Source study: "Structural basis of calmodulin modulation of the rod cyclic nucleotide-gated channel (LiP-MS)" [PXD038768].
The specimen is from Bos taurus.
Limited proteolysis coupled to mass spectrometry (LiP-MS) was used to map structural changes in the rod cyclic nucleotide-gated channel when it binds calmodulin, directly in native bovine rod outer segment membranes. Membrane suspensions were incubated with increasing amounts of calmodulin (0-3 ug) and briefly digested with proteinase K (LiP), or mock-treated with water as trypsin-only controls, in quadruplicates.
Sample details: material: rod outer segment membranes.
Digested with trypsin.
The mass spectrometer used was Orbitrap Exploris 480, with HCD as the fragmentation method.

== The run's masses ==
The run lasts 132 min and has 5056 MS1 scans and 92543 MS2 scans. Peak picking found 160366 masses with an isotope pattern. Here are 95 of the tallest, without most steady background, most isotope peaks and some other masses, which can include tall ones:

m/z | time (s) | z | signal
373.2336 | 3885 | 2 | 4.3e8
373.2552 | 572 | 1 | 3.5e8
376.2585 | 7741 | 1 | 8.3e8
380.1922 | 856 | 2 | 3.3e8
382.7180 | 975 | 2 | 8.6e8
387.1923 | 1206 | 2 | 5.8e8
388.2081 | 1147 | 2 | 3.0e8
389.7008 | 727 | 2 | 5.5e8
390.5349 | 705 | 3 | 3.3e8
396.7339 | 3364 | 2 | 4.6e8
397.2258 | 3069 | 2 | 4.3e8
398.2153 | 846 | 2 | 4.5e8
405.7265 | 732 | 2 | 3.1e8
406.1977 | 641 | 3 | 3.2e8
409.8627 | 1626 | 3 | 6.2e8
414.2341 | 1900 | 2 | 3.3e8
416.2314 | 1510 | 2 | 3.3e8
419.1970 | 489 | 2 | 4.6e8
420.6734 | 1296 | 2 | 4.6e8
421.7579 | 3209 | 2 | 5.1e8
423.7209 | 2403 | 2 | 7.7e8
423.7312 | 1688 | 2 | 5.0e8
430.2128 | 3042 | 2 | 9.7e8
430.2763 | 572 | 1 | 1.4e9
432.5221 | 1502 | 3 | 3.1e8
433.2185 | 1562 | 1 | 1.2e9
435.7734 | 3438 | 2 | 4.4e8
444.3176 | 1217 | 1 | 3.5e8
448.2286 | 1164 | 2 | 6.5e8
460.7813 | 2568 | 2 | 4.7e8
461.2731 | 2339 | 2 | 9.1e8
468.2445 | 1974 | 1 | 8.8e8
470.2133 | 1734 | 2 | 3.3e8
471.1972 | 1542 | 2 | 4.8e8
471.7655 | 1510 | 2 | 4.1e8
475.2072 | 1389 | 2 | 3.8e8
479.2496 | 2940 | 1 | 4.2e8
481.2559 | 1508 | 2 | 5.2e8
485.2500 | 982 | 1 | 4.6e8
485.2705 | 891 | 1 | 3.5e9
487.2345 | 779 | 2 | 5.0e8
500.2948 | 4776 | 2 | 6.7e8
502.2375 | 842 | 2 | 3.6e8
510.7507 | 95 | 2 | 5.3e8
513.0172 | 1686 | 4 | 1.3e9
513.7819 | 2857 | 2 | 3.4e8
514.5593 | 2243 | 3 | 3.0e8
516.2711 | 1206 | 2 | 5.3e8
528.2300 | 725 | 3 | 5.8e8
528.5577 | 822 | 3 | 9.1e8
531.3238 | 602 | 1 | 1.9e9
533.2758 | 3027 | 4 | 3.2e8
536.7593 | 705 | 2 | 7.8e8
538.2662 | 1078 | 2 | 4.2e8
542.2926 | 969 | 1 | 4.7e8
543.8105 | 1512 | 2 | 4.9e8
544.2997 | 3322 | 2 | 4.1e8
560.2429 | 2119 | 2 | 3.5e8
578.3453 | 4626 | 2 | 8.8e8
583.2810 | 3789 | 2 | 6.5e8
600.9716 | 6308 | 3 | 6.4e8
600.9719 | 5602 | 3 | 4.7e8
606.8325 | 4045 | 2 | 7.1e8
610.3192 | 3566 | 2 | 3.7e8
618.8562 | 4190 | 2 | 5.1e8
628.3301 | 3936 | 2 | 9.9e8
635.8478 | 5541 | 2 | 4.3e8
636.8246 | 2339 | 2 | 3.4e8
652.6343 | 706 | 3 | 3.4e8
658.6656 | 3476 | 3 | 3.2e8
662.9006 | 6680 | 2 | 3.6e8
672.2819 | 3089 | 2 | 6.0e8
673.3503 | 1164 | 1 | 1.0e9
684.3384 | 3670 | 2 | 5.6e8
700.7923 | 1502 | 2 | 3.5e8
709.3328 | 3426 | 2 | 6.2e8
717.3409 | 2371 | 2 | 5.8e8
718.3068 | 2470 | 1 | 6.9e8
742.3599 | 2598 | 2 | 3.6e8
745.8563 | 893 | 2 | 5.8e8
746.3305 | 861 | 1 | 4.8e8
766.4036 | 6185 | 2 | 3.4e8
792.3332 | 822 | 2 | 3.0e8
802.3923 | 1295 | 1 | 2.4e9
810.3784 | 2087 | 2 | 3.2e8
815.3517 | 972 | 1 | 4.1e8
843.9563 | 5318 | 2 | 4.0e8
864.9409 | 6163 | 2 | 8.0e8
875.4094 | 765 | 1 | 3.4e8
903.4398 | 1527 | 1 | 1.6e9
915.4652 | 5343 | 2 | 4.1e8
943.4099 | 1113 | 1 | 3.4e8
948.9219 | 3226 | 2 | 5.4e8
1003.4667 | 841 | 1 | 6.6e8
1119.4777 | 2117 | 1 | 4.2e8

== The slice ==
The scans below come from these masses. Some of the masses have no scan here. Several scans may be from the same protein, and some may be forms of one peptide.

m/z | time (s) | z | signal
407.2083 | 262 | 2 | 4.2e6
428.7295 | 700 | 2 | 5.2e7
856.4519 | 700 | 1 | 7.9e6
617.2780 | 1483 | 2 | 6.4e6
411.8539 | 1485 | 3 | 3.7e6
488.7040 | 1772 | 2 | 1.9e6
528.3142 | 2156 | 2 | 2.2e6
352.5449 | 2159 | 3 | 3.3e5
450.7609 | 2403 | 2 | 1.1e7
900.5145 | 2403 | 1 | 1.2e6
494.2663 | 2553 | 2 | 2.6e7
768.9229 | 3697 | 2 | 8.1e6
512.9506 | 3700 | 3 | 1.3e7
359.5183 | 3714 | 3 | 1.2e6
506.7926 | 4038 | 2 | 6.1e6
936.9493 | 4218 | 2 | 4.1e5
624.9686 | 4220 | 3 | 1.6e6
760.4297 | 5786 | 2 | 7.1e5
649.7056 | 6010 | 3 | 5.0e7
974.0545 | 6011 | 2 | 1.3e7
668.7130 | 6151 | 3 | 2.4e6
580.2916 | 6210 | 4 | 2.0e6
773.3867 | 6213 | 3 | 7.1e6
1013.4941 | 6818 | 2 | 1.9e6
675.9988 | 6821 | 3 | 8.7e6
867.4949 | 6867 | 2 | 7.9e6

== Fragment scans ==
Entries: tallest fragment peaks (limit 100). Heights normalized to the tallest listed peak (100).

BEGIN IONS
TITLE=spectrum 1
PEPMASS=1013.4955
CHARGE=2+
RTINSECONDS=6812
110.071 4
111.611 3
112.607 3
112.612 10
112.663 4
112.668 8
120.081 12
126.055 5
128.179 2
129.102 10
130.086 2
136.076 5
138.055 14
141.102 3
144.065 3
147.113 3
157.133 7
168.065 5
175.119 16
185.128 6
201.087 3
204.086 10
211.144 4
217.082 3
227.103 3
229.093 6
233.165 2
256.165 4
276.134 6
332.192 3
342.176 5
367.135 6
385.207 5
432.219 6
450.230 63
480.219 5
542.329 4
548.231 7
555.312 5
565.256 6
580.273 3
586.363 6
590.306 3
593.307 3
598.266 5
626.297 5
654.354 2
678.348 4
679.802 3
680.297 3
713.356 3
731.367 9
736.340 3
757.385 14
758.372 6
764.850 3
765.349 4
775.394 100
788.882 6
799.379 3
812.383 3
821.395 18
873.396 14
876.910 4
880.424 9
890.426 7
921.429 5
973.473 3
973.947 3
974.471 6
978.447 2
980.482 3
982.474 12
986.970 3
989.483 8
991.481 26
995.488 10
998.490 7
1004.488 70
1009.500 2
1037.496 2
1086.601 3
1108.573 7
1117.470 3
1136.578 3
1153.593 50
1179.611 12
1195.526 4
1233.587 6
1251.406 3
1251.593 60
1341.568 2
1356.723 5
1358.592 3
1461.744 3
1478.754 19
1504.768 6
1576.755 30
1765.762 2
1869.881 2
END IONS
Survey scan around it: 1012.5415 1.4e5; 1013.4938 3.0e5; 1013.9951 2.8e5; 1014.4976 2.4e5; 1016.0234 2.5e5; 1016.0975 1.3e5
Likeliest peptide: unknown

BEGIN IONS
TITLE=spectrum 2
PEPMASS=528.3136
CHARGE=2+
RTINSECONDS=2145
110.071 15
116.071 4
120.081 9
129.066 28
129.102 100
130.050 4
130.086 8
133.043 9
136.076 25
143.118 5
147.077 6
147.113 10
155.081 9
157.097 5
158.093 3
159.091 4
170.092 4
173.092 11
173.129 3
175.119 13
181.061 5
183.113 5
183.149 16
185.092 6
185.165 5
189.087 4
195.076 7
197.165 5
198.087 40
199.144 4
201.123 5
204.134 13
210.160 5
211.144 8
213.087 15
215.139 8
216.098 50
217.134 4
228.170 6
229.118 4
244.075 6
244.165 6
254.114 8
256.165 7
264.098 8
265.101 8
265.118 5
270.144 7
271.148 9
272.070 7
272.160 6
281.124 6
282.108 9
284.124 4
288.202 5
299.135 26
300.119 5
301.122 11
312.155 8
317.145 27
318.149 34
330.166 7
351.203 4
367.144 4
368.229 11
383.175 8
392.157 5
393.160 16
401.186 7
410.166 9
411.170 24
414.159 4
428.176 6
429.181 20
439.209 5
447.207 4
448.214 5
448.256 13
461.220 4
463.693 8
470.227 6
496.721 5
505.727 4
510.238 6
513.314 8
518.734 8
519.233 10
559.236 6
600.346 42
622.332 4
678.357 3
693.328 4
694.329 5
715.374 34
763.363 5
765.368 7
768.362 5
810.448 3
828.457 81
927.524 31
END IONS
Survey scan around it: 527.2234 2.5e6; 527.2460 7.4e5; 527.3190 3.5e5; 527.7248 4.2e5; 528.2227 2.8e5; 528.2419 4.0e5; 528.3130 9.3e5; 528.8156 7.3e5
Likeliest peptide: KVLDSGAPIR (secure, 99%)
Fragment assignments: 828.457 is y8, 216.098 is SGA internal, 198.087 is SGA-H2O internal, 715.374 is y7, 927.524 is y9, 175.119 is y1, 368.229 is y3-NH3, 211.144 is b2-NH3, 513.314 is y5, 272.160 is b5²⁺, 228.170 is b2, 288.202 is y2, 210.160 is b2-H2O, 158.093 is y1-NH3, 810.448 is y8-H2O

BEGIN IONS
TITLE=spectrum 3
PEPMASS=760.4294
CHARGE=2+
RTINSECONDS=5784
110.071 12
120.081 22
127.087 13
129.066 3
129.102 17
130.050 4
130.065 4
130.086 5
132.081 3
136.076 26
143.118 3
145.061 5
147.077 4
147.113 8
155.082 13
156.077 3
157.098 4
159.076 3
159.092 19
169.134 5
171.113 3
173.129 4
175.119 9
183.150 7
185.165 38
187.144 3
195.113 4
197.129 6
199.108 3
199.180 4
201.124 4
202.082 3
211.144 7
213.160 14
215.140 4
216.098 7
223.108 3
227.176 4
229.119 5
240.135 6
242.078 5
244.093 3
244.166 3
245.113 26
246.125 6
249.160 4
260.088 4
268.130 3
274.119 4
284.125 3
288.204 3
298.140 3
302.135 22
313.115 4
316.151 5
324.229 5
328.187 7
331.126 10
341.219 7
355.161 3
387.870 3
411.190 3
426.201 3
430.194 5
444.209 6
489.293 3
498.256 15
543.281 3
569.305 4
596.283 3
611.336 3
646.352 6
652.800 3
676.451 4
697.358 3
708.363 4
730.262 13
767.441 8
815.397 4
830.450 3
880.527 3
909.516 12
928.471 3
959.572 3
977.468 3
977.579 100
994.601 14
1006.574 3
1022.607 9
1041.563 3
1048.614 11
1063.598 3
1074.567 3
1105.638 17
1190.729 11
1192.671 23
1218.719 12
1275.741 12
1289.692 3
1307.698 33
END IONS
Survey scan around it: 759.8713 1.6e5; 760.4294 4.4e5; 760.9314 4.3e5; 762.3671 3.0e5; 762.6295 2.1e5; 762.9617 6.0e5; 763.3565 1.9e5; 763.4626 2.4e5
Likeliest peptide: VLDSGAPIRIPVGPE (secure, 99%)
Fragment assignments: 977.579 is y9, 185.165 is a2, 1307.698 is y13, 245.113 is y2, 1192.671 is y12, 302.135 is y3, 129.102 is VG-CO internal, 1105.638 is y11, 498.256 is y5, 994.601 is a10, 213.160 is b2, 155.082 is GP internal, 127.087 is GP-CO internal, 1218.719 is b12, 1275.741 is b13, 909.516 is b9, 1048.614 is y10, 1190.729 is a12, 331.126 is DSGA internal, 1022.607 is b10, 767.441 is y7, 183.150 is PI-CO internal, 216.098 is SGA internal, 328.187 is b3, 211.144 is PI internal, 197.129 is PV internal, 169.134 is PV-CO internal, 229.119 is LD internal, 242.078 is DSG-H2O internal, 145.061 is SG internal, 316.151 is LDS internal, 201.124 is LD-CO internal, 260.088 is DSG internal, 676.451 is PIRIPV internal, 130.050 is y1-H2O, 157.098 is VG internal, 489.293 is y9²⁺, 284.125 is y3-H2O, 880.527 is y8, 298.140 is LDS-H2O internal, 611.336 is y6, 959.572 is y9-H2O, 129.066 is GA internal, 1289.692 is y13-H2O, 543.281 is b6

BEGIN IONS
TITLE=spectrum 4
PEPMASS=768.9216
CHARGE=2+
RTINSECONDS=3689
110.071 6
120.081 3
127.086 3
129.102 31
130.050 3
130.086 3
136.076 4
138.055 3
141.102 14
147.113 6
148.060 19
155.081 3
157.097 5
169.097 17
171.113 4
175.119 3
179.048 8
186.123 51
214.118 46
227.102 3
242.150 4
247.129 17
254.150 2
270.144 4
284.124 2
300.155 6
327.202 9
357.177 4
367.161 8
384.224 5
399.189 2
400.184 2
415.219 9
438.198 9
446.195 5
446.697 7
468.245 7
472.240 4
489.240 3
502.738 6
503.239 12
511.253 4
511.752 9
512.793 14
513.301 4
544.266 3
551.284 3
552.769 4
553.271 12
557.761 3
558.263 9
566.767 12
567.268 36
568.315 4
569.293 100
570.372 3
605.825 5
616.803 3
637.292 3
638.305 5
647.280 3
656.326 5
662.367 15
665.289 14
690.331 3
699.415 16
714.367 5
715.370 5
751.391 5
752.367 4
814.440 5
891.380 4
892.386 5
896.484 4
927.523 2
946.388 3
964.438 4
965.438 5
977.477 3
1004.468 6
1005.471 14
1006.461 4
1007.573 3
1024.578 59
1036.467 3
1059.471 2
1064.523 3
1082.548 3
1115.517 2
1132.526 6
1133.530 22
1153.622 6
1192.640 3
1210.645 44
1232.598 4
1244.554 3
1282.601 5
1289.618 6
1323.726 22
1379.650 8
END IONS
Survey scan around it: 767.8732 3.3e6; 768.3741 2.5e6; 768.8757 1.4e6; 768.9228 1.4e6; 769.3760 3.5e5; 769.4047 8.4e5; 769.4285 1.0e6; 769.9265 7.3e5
Likeliest peptide: NVIGEPIDERGPIK (secure, 99%)
Fragment assignments: 1024.578 is y9, 186.123 is a2, 214.118 is b2, 1210.645 is y11, 129.102 is y1-H2O, 1323.726 is y12, 699.415 is y6, 662.367 is y12²⁺, 512.793 is y9²⁺, 327.202 is b3, 147.113 is y1, 1153.622 is y10, 300.155 is IGE internal, 605.825 is y11²⁺, 814.440 is y7, 384.224 is b4, 570.372 is y5, 130.086 is y1-NH3, 1192.640 is y11-H2O, 927.523 is y8, 284.124 is GEP internal

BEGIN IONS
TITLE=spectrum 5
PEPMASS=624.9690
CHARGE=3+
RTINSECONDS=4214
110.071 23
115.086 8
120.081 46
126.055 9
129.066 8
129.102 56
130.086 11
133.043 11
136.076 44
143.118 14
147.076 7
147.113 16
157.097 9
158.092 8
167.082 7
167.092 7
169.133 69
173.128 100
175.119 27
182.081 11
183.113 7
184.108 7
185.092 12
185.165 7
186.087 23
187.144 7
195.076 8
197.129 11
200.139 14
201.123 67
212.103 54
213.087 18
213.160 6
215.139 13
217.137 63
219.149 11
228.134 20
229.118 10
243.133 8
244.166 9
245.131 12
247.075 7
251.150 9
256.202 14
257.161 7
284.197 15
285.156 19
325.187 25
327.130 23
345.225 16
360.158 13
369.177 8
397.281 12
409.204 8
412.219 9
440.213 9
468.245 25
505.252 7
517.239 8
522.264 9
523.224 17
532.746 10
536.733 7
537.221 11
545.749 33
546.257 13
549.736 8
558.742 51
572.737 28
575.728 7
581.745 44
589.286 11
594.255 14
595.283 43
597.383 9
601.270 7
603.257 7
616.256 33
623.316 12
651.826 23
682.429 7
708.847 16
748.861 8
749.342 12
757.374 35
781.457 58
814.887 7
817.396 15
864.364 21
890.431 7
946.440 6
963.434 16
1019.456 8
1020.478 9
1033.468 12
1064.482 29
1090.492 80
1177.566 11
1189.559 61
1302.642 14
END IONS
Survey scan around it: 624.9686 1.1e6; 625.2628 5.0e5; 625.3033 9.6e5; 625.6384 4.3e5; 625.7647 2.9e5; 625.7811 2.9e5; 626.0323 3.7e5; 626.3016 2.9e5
Likeliest peptide: IMDPNIVGSEH(+57.02)YDVAR (probable, 90%)
Fragment assignments: 1090.492 is y9, 217.137 is a2, 1189.559 is y10, 136.076 is imm. Y, 595.283 is y10²⁺, 757.374 is y13²⁺, 545.749 is y9²⁺, 175.119 is y1, 325.187 is PNI internal, 327.130 is DPN internal, 651.826 is y11²⁺, 110.071 is imm. H, 345.225 is y3, 708.847 is y12²⁺, 817.396 is y6, 1302.642 is y11, 360.158 is b3, 1033.468 is y8, 623.316 is y5, 245.131 is b2, 440.213 is DPNI internal, 409.204 is y6²⁺, 517.239 is y8²⁺, 748.861 is y13-NH3²⁺, 158.092 is y1-NH3, 505.252 is y13³⁺, 814.887 is y14²⁺, 946.440 is y7

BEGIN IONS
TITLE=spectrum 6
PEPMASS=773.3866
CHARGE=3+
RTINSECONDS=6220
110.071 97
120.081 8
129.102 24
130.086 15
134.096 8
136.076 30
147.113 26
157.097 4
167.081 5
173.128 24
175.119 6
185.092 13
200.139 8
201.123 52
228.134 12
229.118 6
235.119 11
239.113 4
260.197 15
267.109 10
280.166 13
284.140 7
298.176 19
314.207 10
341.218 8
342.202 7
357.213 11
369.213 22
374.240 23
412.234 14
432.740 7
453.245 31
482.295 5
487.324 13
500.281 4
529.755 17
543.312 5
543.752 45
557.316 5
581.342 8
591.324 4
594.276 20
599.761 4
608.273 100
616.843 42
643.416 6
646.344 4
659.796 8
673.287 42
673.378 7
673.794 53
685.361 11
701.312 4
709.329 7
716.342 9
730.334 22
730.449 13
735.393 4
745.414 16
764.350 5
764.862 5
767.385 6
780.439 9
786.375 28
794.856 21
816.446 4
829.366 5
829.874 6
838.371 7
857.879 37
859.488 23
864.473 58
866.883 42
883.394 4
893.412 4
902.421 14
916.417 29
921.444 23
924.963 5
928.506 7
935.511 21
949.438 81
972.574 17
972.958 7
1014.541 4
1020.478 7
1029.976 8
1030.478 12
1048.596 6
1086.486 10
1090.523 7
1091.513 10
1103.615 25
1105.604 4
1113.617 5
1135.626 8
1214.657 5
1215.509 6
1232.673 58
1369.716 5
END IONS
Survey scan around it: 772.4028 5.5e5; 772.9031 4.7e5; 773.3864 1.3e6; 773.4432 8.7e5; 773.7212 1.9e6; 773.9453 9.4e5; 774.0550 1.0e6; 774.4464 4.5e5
Likeliest peptide: TREGNDLYHEMIESGVINLK (secure, 99%)
Fragment assignments: 608.273 is b10²⁺, 110.071 is imm. H, 949.438 is b8, 673.794 is b11²⁺, 201.123 is DL-CO internal, 543.752 is b9²⁺, 866.883 is b15²⁺, 673.287 is b6, 857.879 is b15-H2O²⁺, 136.076 is imm. Y, 916.417 is b16²⁺, 786.375 is b7, 147.113 is y1, 1103.615 is y10, 129.102 is y1-H2O, 374.240 is y3, 859.488 is y8, 921.444 is a8, 730.334 is b12²⁺, 794.856 is b13²⁺, 972.574 is y9, 130.086 is y1-NH3, 260.197 is y2, 730.449 is y7, 487.324 is y4, 228.134 is IN internal, 1030.478 is b18²⁺+i, 357.213 is y3-NH3, 685.361 is y12²⁺, 267.109 is HE internal, 1086.486 is b9, 200.139 is IN-CO internal, 1029.976 is b18²⁺, 341.218 is INL internal, 838.371 is b14²⁺, 972.958 is b17²⁺, 767.385 is precursor-H2O³⁺, 229.118 is DL internal, 643.416 is y6, 829.874 is b14-H2O²⁺+i, 1369.716 is y12, 829.366 is b14-H2O²⁺, 599.761 is b10-NH3²⁺, 157.097 is GV internal, 239.113 is HE-CO internal

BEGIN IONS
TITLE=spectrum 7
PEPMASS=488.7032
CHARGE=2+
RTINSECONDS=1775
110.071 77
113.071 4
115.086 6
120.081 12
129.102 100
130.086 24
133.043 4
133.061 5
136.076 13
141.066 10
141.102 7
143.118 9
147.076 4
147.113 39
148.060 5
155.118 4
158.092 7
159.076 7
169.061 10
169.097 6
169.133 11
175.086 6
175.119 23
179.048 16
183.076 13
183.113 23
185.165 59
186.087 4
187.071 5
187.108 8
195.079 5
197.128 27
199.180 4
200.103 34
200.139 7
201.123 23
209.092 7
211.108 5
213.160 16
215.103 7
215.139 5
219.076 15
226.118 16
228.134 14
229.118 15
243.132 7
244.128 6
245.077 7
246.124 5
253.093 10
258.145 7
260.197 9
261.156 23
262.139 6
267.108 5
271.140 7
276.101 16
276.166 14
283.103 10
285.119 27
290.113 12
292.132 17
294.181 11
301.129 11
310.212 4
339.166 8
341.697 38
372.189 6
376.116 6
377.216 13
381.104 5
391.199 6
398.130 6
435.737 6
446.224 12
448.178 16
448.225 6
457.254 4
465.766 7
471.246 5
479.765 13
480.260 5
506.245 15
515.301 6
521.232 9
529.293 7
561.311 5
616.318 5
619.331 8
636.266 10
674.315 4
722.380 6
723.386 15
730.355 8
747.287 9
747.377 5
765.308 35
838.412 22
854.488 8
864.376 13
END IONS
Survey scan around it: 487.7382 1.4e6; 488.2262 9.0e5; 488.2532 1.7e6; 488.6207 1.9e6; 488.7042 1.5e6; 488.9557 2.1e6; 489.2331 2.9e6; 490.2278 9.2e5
Likeliest peptide: EGNDLYHE (uncertain, 45%)
Fragment assignments: 110.071 is imm. H, 285.119 is y2, 448.178 is y3, 136.076 is imm. Y, 169.061 is b2-H2O, 283.103 is b3-H2O, 159.076 is a2, 398.130 is b4-H2O, 148.060 is y1, 187.071 is b2, 267.108 is y2-H2O

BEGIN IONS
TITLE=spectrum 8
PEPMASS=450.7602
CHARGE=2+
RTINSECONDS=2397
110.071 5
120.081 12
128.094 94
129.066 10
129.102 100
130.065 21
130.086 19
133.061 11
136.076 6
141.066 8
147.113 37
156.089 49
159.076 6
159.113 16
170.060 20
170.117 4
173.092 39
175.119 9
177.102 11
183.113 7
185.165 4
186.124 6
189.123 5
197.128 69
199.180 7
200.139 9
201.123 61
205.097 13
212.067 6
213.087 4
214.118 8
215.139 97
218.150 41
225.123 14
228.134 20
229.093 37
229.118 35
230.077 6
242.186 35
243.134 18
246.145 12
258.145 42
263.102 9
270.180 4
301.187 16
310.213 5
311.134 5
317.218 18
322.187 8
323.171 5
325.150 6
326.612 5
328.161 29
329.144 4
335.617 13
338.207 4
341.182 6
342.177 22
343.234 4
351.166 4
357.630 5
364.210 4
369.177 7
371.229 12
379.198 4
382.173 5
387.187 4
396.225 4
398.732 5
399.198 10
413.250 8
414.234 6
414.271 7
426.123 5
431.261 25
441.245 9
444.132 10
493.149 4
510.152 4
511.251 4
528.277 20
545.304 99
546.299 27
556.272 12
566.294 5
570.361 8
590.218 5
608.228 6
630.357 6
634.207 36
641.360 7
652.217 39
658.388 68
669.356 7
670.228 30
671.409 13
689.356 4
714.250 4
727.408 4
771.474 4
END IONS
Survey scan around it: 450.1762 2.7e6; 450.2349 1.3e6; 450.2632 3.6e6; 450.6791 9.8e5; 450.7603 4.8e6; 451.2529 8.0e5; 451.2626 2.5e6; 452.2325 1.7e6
Likeliest peptide: ELINNVAK (secure, 99%)
Fragment assignments: 129.102 is y1-H2O, 545.304 is y5, 215.139 is a2, 658.388 is y6, 201.123 is y2-NH3, 218.150 is y2, 147.113 is y1, 328.161 is NNV internal, 431.261 is y4, 342.177 is INN internal, 528.277 is y5-NH3, 130.086 is y1-NH3, 243.134 is b2, 317.218 is y3, 225.123 is b2-H2O, 399.198 is NNVA internal, 441.245 is INNV internal, 200.139 is y2-H2O, 413.250 is y4-H2O, 641.360 is y6-NH3, 414.234 is y4-NH3, 566.294 is b5-H2O, 338.207 is b3-H2O, 771.474 is y7

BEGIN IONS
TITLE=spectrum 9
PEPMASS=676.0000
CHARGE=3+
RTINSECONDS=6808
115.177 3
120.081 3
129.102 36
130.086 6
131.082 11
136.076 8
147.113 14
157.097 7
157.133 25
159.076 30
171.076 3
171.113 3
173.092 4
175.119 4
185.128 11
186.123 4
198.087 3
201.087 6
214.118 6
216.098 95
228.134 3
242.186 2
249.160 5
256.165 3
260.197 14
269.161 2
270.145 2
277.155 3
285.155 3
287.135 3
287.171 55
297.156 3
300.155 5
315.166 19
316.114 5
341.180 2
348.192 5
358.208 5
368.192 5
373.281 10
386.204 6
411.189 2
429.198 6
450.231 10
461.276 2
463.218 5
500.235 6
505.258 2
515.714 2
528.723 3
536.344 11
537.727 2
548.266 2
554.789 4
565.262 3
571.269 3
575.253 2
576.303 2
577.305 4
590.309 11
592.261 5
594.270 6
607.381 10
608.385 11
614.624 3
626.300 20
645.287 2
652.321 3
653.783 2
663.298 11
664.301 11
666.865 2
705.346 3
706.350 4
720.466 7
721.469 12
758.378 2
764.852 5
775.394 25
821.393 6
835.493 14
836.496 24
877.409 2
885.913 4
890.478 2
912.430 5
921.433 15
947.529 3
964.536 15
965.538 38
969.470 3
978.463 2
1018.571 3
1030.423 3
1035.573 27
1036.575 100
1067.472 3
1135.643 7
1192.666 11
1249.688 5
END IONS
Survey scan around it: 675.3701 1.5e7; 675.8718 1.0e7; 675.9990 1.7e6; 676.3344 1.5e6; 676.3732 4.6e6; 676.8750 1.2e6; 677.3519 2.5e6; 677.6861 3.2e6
Likeliest peptide: no reliable match

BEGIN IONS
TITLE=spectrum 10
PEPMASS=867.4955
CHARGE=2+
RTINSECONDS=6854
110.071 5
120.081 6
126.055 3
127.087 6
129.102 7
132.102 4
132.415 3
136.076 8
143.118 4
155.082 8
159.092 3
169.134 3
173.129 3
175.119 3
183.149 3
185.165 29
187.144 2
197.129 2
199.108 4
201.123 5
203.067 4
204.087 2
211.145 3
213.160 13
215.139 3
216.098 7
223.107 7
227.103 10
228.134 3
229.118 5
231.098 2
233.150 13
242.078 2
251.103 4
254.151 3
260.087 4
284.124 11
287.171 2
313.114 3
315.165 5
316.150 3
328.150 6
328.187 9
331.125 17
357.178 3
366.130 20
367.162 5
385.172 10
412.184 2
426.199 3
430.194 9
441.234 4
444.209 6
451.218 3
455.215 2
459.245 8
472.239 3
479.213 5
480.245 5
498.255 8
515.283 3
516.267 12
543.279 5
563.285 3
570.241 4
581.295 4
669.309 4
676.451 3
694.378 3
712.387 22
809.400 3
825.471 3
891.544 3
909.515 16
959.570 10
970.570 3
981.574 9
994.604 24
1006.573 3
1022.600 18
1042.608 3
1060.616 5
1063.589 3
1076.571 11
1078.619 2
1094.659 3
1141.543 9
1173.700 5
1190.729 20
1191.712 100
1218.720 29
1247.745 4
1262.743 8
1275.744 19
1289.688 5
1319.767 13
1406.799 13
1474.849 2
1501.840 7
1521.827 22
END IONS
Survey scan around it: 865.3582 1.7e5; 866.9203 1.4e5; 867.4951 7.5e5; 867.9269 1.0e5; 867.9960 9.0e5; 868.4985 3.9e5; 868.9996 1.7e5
Compared with scan 3, the neutral mass is about 214.13 Da heavier. The peaks in common include scan 3's b2, b3, b6, b9, b10, b12 and b13. Moved by the same mass: scan 3's y2 to 459.245 (y4 here), y3 to 516.267 (y5 here), y5 to 712.387 (y7 here), y6 to 825.471 (y8 here), y7 to 981.574 (y9 here).
Likeliest peptide: VLDSGAPIRIPVGPETL (secure, 99%)
Fragment assignments: 1191.712 is y11, 1218.720 is b12, 185.165 is a2, 994.604 is a10, 1521.827 is y15, 712.387 is y7, 1190.729 is a12, 1275.744 is b13, 1022.600 is b10, 331.125 is DSGA internal, 909.515 is b9, 1406.799 is y14, 233.150 is y2, 213.160 is b2, 1319.767 is y13, 516.267 is y5, 284.124 is GPE internal, 385.172 is GPET internal, 227.103 is PE internal, 981.574 is y9, 328.187 is b3, 498.255 is y5-H2O, 459.245 is y4, 155.082 is GP internal, 1262.743 is y12, 216.098 is SGA internal, 1501.840 is b15, 328.150 is PET internal, 127.087 is GP-CO internal, 543.279 is b6, 229.118 is LD internal, 201.123 is LD-CO internal, 480.245 is PVGPE internal, 1173.700 is y11-H2O, 132.102 is y1, 199.108 is PE-CO internal, 441.234 is y4-H2O, 260.087 is DSG internal, 203.067 is DS internal, 581.295 is PVGPET internal, 1247.745 is a13, 183.149 is PI-CO internal, 515.283 is a6, 169.134 is PV-CO internal, 1094.659 is y10, 215.139 is y2-H2O, 211.145 is PI internal, 472.239 is b5, 825.471 is y8, 694.378 is y7-H2O, 254.151 is PVG internal, 676.451 is PIRIPV internal, 316.150 is LDS internal, 197.129 is PV internal, 242.078 is DSG-H2O internal, 231.098 is ET internal

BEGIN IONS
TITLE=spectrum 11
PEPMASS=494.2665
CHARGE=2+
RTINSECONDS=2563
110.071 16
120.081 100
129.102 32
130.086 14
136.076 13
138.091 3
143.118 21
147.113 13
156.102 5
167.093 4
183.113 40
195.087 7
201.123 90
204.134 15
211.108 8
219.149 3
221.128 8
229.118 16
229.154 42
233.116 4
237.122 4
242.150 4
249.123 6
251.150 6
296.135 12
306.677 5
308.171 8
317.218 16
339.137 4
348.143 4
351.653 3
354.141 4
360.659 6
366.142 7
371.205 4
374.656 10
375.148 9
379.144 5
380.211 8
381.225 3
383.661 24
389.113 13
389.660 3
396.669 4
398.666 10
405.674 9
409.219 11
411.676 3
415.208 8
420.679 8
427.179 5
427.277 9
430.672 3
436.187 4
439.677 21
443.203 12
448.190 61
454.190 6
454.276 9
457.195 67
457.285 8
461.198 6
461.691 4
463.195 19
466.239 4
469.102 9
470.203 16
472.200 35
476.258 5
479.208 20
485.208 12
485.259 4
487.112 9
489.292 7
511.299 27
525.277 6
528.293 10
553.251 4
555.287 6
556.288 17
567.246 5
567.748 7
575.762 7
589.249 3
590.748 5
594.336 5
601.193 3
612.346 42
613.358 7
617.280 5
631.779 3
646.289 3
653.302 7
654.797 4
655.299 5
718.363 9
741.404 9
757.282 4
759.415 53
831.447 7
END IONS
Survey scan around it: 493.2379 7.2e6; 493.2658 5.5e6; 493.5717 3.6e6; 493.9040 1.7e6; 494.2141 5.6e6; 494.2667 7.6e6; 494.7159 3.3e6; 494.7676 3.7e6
Likeliest peptide: EVFTGHLGK (secure, 99%)
Fragment assignments: 120.081 is imm. F, 201.123 is a2, 759.415 is y7, 612.346 is y6, 129.102 is y1-H2O, 511.299 is y5, 229.118 is b2, 110.071 is imm. H, 317.218 is y3, 204.134 is y2, 130.086 is y1-NH3, 147.113 is y1, 296.135 is TGH internal, 443.203 is FTGH internal, 409.219 is TGHL internal, 454.276 is y4, 741.404 is y7-H2O, 308.171 is GHL internal, 380.211 is y7²⁺, 211.108 is b2-H2O, 653.302 is b6-H2O, 594.336 is y6-H2O, 306.677 is y6²⁺, 485.259 is precursor-H2O²⁺, 371.205 is y7-H2O²⁺

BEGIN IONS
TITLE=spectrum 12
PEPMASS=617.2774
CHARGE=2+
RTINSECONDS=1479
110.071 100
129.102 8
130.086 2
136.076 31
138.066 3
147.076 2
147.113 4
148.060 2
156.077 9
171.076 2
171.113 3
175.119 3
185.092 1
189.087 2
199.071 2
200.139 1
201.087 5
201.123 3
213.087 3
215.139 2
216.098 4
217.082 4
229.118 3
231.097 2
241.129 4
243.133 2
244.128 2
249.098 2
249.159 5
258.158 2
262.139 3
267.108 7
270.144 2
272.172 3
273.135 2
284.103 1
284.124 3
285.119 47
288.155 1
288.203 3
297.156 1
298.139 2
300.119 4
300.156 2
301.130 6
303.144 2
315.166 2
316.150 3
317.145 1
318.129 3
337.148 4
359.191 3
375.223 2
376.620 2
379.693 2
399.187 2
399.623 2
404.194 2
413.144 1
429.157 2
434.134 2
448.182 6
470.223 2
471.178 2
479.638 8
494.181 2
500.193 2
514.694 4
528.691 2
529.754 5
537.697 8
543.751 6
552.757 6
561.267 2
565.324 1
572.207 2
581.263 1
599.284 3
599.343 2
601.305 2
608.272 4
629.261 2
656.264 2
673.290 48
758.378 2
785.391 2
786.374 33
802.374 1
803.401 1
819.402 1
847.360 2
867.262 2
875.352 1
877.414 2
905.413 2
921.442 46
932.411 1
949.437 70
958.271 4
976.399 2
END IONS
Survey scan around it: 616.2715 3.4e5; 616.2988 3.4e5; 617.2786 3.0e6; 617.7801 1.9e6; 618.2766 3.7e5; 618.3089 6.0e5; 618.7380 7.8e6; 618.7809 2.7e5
Against scan 6, this peptide measures about 1084.60 Da lighter. The peaks in common include scan 6's b6, b7, b8 and b9²⁺. Shifted by that mass: scan 6's y12 to 285.119 (y2 here).
Likeliest peptide: TREGNDLYHE (secure, 99%)
Fragment assignments: 110.071 is imm. H, 949.437 is b8, 673.290 is b6, 285.119 is y2, 921.442 is a8, 786.374 is b7, 136.076 is imm. Y, 267.108 is y2-H2O, 301.130 is YH internal, 448.182 is y3, 543.751 is b9²⁺, 608.272 is precursor-H2O²⁺, 337.148 is b6²⁺, 241.129 is b2-NH3, 201.123 is DL-CO internal, 229.118 is DL internal, 273.135 is YH-CO internal, 561.267 is y4, 758.378 is a7, 148.060 is y1, 656.264 is b6-NH3, 847.360 is y7, 976.399 is y8, 258.158 is b2, 932.411 is b8-NH3

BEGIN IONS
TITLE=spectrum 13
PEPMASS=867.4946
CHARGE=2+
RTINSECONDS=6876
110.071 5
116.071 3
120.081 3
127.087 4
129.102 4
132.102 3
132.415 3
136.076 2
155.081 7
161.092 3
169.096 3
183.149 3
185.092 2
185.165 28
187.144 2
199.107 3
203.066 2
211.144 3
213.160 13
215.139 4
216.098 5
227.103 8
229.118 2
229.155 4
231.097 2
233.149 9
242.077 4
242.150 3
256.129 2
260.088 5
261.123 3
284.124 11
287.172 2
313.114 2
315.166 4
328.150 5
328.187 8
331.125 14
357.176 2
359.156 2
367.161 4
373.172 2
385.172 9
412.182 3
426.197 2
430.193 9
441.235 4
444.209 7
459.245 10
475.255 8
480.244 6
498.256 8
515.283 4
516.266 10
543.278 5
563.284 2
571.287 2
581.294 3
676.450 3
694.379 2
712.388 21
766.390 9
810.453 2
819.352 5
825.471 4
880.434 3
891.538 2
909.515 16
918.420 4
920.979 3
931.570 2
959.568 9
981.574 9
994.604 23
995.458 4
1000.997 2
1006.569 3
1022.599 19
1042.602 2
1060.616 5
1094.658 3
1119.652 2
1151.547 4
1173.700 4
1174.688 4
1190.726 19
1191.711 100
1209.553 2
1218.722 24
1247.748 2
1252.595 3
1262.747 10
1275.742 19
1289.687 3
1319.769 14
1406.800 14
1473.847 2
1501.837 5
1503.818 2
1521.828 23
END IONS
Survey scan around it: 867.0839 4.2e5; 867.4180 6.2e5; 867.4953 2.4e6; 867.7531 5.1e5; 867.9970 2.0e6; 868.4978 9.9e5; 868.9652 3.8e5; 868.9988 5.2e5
The same precursor as scan 10 and at about the same time. Recurring here: that scan's y8, y9, y10, y11, y12, y13, y14 and y15.
Likeliest peptide: VLDSGAPIRIPVGPETL (secure, 99%)
Fragment assignments: 1191.711 is y11, 185.165 is a2, 1218.722 is b12, 1521.828 is y15, 994.604 is a10, 712.388 is y7, 1275.742 is b13, 1190.726 is a12, 1022.599 is b10, 909.515 is b9, 331.125 is DSGA internal, 1406.800 is y14, 1319.769 is y13, 213.160 is b2, 284.124 is GPE internal, 516.266 is y5, 1262.747 is y12, 459.245 is y4, 233.149 is y2, 981.574 is y9, 385.172 is GPET internal, 227.103 is PE internal, 328.187 is b3, 498.256 is y5-H2O, 155.081 is GP internal, 480.244 is PVGPE internal, 1501.837 is b15, 543.278 is b6, 216.098 is SGA internal, 260.088 is DSG internal, 328.150 is PET internal, 1173.700 is y11-H2O, 515.283 is a6, 127.087 is GP-CO internal, 1174.688 is y11-NH3, 215.139 is y2-H2O, 441.235 is y4-H2O, 242.077 is DSG-H2O internal, 825.471 is y8, 183.149 is PI-CO internal, 199.107 is PE-CO internal, 169.096 is AP internal, 132.102 is y1, 581.294 is PVGPET internal, 1094.658 is y10, 676.450 is PIRIPV internal, 211.144 is PI internal, 203.066 is DS internal, 1247.748 is a13, 231.097 is ET internal, 229.118 is LD internal, 1119.652 is b11, 1473.847 is a15, 1503.818 is y15-H2O, 694.379 is y7-H2O, 373.172 is LDSG internal

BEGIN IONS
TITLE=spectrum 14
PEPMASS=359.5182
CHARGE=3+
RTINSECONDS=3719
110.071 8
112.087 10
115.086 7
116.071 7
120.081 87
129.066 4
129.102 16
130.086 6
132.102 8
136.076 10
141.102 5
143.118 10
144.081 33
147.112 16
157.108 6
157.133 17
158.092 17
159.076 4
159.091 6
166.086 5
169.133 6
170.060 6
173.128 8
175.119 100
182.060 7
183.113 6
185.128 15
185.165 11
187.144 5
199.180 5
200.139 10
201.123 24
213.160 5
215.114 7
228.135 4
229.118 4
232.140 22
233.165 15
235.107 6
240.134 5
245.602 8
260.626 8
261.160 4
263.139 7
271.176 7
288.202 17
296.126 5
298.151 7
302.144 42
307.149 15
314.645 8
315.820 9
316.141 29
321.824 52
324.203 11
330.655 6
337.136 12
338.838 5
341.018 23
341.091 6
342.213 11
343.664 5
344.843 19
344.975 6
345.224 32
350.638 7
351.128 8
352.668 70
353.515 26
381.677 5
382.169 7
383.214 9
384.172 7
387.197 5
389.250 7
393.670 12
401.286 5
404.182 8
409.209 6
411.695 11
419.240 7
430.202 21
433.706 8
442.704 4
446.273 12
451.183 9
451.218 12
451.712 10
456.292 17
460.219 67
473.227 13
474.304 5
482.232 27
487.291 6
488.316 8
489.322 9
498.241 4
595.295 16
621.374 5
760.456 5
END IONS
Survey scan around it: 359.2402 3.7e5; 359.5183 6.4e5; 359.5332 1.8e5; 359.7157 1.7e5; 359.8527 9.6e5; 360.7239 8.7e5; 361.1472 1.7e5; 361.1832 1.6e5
Likeliest peptide: IPVGPETLGR with a calcium ion in place of two protons (+37.947 Da) (unlocalised) (probable, 90%)
Fragment assignments: 175.119 is y1, 321.824 is y9³⁺, 345.224 is y3, 482.232 is y9²⁺, 353.515 is precursor-H2O³⁺, 232.140 is y2, 158.092 is y1-NH3, 473.227 is y9-H2O²⁺, 446.273 is y4, 112.087 is imm. R-NH3, 433.706 is y8²⁺, 215.114 is y2-NH3, 384.172 is y7²⁺, 157.108 is y1-H2O

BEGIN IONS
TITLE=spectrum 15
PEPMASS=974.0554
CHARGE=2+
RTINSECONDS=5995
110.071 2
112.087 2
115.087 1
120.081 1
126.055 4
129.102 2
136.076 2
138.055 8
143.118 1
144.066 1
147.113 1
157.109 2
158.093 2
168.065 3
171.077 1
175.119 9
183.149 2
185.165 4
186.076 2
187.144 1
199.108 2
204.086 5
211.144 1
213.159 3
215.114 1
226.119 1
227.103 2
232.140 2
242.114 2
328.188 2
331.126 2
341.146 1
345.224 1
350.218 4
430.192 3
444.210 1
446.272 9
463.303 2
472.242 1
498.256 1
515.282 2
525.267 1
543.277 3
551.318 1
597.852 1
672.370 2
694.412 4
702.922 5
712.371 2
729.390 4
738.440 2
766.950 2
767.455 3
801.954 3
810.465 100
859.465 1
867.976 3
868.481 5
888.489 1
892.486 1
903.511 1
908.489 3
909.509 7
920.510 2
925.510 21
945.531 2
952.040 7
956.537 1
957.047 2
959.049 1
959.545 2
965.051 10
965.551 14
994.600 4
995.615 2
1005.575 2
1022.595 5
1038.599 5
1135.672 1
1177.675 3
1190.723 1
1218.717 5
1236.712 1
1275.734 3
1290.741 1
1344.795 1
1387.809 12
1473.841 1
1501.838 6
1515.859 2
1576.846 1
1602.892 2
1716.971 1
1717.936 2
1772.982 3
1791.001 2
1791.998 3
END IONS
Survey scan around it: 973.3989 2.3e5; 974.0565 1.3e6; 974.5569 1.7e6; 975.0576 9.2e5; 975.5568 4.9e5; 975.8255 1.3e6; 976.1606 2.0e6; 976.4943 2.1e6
Relative to scan 10, this peptide measures about 213.12 Da heavier. Recurring here: scan 10's b3, b5, b6, b9, b10, b12, b13 and b15. Shifted by that mass: that scan's y1 to 345.224 (y3 here), y2 to 446.272 (y4 here), y4 to 672.370 (y6 here), y5 to 729.390 (y7 here), y7 to 925.510 (y9 here).
Likeliest peptide: VLDSGAPIRIPVGPETLGR (secure, 99%)
Fragment assignments: 810.465 is y16²⁺, 925.510 is y9, 965.551 is precursor-NH3²⁺, 1387.809 is y13-NH3, 965.051 is precursor-H2O²⁺, 175.119 is y1, 446.272 is y4, 909.509 is b9, 1501.838 is b15, 1038.599 is y10, 868.481 is y17²⁺+i, 1022.595 is b10, 1218.717 is b12, 702.922 is y13²⁺, 185.165 is a2, 694.412 is y13-NH3²⁺, 729.390 is y7, 994.600 is a10, 867.976 is y17²⁺, 1772.982 is b18, 908.489 is y9-NH3, 1177.675 is y11-NH3, 1275.734 is b13, 213.159 is b2, 801.954 is b16²⁺, 543.277 is b6, 767.455 is y15²⁺+i, 766.950 is y15²⁺, 183.149 is PI-CO internal, 712.371 is y7-NH3, 331.126 is DSGA internal, 1602.892 is b16, 232.140 is y2, 199.108 is PE-CO internal, 328.188 is b3, 672.370 is y6, 112.087 is imm. R-NH3, 158.093 is y1-NH3, 1005.575 is b10-NH3, 738.440 is y14²⁺, 515.282 is a6, 1717.936 is y17-NH3, 1515.859 is y15-NH3, 227.103 is PE internal, 157.109 is y1-H2O, 215.114 is y2-NH3, 892.486 is b9-NH3, 226.119 is GAP internal, 859.465 is y17-NH3²⁺, 597.852 is y11²⁺, 1190.723 is a12, 1473.841 is a15, 525.267 is b6-H2O, 551.318 is b11-H2O²⁺, 345.224 is y3, 211.144 is PI internal, 498.256 is PETLG internal, 472.242 is b5, 1290.741 is y12-NH3

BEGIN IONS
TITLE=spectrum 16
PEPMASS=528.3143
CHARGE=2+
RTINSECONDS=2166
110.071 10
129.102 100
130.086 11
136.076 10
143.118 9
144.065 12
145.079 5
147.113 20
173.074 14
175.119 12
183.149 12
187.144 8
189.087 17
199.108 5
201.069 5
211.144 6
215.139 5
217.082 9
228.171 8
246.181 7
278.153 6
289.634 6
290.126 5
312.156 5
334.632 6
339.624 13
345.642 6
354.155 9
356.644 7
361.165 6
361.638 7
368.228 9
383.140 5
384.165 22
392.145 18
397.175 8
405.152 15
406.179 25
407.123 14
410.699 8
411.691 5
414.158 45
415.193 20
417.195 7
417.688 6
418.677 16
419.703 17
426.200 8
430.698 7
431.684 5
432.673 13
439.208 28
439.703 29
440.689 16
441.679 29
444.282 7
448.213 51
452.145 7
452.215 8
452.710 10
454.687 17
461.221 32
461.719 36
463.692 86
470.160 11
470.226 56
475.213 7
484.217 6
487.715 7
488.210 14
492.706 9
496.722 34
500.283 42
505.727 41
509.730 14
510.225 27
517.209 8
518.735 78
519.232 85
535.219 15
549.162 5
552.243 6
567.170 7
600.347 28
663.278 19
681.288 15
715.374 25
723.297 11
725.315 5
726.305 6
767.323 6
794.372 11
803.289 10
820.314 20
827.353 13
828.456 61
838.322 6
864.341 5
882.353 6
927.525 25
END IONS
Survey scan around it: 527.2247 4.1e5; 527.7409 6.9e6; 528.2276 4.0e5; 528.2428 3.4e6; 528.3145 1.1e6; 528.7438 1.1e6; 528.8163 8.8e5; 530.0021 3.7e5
Same precursor as scan 2 and at about the same time. Shared peaks include that scan's b2, y1, y7, y8 and y9.
Likeliest peptide: KVLDSGAPIR (probable, 90%)
Fragment assignments: 828.456 is y8, 927.525 is y9, 715.374 is y7, 175.119 is y1, 368.228 is y3-NH3, 228.171 is b2, 211.144 is b2-NH3

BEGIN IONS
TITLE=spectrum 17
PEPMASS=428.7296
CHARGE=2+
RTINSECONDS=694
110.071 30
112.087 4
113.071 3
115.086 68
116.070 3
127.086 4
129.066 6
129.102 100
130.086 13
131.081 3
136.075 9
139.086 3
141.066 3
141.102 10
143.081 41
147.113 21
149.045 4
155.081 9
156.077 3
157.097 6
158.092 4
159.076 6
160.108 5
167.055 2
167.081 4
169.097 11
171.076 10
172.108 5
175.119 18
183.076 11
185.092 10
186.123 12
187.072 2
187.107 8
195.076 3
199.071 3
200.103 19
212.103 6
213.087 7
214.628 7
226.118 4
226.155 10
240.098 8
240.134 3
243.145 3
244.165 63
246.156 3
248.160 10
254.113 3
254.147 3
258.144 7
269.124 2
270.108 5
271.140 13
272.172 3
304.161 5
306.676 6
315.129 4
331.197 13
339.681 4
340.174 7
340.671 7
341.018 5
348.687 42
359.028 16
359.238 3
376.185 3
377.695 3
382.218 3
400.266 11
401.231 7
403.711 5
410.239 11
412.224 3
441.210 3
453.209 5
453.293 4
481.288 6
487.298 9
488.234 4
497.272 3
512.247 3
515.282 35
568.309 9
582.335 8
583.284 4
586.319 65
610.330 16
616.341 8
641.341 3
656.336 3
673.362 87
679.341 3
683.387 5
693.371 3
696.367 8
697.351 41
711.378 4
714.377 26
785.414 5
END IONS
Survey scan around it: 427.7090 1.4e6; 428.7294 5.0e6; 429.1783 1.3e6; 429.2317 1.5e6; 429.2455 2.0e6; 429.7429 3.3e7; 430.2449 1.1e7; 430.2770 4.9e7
Likeliest peptide: AAQASPSPK (secure, 99%)
Fragment assignments: 129.102 is y1-H2O, 115.086 is a2, 586.319 is y6, 244.165 is y2, 348.687 is y7-H2O²⁺, 697.351 is y7-NH3, 143.081 is b2, 515.282 is y5, 714.377 is y7, 147.113 is y1, 200.103 is AQ internal, 130.086 is y1-NH3, 331.197 is y3, 271.140 is b3, 410.239 is y4-H2O, 185.092 is SP internal, 226.155 is y2-H2O, 568.309 is y6-H2O, 696.367 is y7-H2O, 258.144 is y5²⁺, 214.628 is y4²⁺, 157.097 is SP-CO internal, 159.076 is AS internal, 172.108 is AQ-CO internal, 785.414 is y8, 167.081 is SP-H2O internal, 497.272 is y5-H2O, 243.145 is a3, 141.066 is AS-H2O internal, 254.113 is b3-NH3, 131.081 is AS-CO internal

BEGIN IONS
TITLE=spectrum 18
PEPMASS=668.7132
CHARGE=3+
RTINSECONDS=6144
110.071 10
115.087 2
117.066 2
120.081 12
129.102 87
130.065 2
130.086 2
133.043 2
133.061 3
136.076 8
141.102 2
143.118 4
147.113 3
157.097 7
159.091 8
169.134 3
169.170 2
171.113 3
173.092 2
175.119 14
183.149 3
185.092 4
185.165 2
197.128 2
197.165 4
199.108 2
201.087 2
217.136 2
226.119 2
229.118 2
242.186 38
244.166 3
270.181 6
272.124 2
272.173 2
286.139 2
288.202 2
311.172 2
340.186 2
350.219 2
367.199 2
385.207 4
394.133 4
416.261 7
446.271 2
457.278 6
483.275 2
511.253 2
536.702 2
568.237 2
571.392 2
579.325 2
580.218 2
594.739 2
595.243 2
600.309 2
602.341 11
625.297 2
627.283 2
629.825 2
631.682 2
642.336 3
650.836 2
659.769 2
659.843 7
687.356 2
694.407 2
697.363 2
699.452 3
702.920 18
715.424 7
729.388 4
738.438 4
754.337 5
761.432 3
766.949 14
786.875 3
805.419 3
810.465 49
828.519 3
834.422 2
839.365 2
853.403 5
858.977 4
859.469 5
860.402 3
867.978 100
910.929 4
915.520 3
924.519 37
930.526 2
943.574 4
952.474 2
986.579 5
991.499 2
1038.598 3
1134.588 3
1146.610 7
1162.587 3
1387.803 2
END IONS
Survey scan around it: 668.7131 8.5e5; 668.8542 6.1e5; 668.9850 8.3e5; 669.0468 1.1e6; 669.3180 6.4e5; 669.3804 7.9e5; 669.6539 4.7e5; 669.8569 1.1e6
Against scan 15, this peptide measures about 57.02 Da heavier. Recurring here: scan 15's y4, y7, y10, y13²⁺, y14²⁺, y15²⁺, y16²⁺ and y17²⁺. Shifted by that mass: that scan's b2 to 270.181, b3 to 385.207.
Likeliest peptide: (+57.02)-VLDSGAPIRIPVGPETLGR (favoured, 80%)
Fragment assignments: 867.978 is y17²⁺, 129.102 is a1, 810.465 is y16²⁺, 242.186 is a2, 924.519 is y18²⁺, 702.920 is y13²⁺, 766.949 is y15²⁺, 175.119 is y1, 157.097 is b1, 270.181 is b2, 859.469 is y17-NH3²⁺, 738.438 is y14²⁺, 858.977 is y17-H2O²⁺, 385.207 is b3, 143.118 is LG-CO internal, 729.388 is y7, 1038.598 is y10, 171.113 is LG internal, 169.134 is PV-CO internal, 446.271 is y4, 511.253 is b5-H2O, 694.407 is y13-NH3²⁺, 367.199 is b3-H2O, 197.128 is PV internal, 229.118 is LD internal, 226.119 is GAP internal, 1387.803 is y13-NH3

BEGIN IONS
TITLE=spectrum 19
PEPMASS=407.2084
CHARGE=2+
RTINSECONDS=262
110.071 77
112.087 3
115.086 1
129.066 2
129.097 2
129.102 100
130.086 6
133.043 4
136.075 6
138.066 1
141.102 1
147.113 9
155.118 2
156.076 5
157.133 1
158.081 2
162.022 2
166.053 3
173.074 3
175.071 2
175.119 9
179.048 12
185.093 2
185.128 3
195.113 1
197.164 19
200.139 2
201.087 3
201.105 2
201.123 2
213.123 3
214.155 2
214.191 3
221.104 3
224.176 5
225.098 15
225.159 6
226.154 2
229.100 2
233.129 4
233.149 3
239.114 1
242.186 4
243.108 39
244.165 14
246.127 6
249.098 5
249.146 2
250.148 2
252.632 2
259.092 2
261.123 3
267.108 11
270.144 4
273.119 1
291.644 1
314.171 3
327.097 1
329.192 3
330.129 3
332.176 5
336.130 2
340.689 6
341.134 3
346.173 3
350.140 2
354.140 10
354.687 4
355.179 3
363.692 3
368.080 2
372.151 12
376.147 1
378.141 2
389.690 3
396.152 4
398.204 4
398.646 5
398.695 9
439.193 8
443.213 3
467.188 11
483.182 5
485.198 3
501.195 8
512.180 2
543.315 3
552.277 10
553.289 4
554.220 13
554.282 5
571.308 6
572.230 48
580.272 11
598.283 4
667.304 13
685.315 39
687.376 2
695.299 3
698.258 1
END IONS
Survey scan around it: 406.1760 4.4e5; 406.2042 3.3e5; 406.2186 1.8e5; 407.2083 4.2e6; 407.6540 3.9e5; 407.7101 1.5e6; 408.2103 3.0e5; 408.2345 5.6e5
Likeliest peptide: KLAEEHS (secure, 99%)
Fragment assignments: 110.071 is imm. H, 572.230 is y5, 243.108 is y2, 685.315 is y6, 225.098 is y2-H2O, 554.220 is y5-H2O, 667.304 is y6-H2O, 372.151 is y3, 267.108 is EH internal, 467.188 is AEEH internal, 354.140 is y3-H2O, 398.695 is precursor-NH3²⁺, 501.195 is y4, 571.308 is b5, 225.159 is b2-NH3, 224.176 is b2-H2O, 483.182 is y4-H2O, 249.098 is EH-H2O internal, 554.282 is b5-NH3, 396.152 is EEH internal, 398.204 is precursor-H2O²⁺, 354.687 is b6²⁺, 242.186 is b2, 201.087 is AE internal, 185.128 is LA internal, 214.191 is a2, 443.213 is LAEE internal, 346.173 is b6-NH3²⁺, 330.129 is AEE internal, 213.123 is b4-NH3²⁺, 543.315 is a5, 314.171 is LAE internal, 378.141 is EEH-H2O internal, 259.092 is EE internal, 157.133 is LA-CO internal, 239.114 is EH-CO internal

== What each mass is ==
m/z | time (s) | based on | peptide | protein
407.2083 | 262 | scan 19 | KLAEEHS | ATP5F1B
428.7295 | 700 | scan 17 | AAQASPSPK | ATP5F1B
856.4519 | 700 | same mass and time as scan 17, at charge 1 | AAQASPSPK | ATP5F1B
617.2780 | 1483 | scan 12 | TREGNDLYHE | ATP5F1B
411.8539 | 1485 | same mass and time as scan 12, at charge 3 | TREGNDLYHE | ATP5F1B
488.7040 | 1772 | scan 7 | EGNDLYHE (only a guess) | ATP5F1B, if the peptide is right
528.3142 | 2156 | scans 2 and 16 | KVLDSGAPIR | ATP5F1B
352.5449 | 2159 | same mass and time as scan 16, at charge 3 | KVLDSGAPIR | ATP5F1B
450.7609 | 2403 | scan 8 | ELINNVAK | ATP5F1B
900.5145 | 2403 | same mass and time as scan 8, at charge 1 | ELINNVAK | ATP5F1B
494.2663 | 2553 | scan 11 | EVFTGHLGK | ATP5F1B
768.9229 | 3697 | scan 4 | NVIGEPIDERGPIK | ATP5F1B
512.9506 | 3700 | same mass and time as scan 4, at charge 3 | NVIGEPIDERGPIK | ATP5F1B
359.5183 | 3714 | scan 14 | IPVGPETLGR plus a calcium ion in place of two protons (+37.947 Da), site not determined | ATP5F1B
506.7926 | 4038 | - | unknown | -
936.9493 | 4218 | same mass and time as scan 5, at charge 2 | IMDPNIVGSEH(+57.02)YDVAR | ATP5F1B
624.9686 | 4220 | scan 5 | IMDPNIVGSEH(+57.02)YDVAR | ATP5F1B
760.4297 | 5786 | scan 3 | VLDSGAPIRIPVGPE | ATP5F1B
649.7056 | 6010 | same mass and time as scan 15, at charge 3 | VLDSGAPIRIPVGPETLGR | ATP5F1B
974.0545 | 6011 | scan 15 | VLDSGAPIRIPVGPETLGR | ATP5F1B
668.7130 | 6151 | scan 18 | (+57.02)-VLDSGAPIRIPVGPETLGR (uncertain) | ATP5F1B, if the peptide is right
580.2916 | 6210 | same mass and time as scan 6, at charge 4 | TREGNDLYHEMIESGVINLK | ATP5F1B
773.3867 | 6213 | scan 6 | TREGNDLYHEMIESGVINLK | ATP5F1B
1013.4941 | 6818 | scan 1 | unknown | -
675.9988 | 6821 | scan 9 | unknown | -
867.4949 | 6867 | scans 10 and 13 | VLDSGAPIRIPVGPETL | ATP5F1B

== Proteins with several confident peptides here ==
- Scans 2, 3, 4, 5, 6, 8, 10, 11, 12, 13, 14, 15, 16, 17 and 19: 13 peptides of ATP synthase F(1) complex catalytic subunit beta, mitochondrial (ATP5F1B, P00829). These scans cover residues 47-55, 124-143, 146-159, 218-225, 240-259, 407-422, 472-480 and 522-528 of its 528 residues. Scans 7 and 18 may belong here too.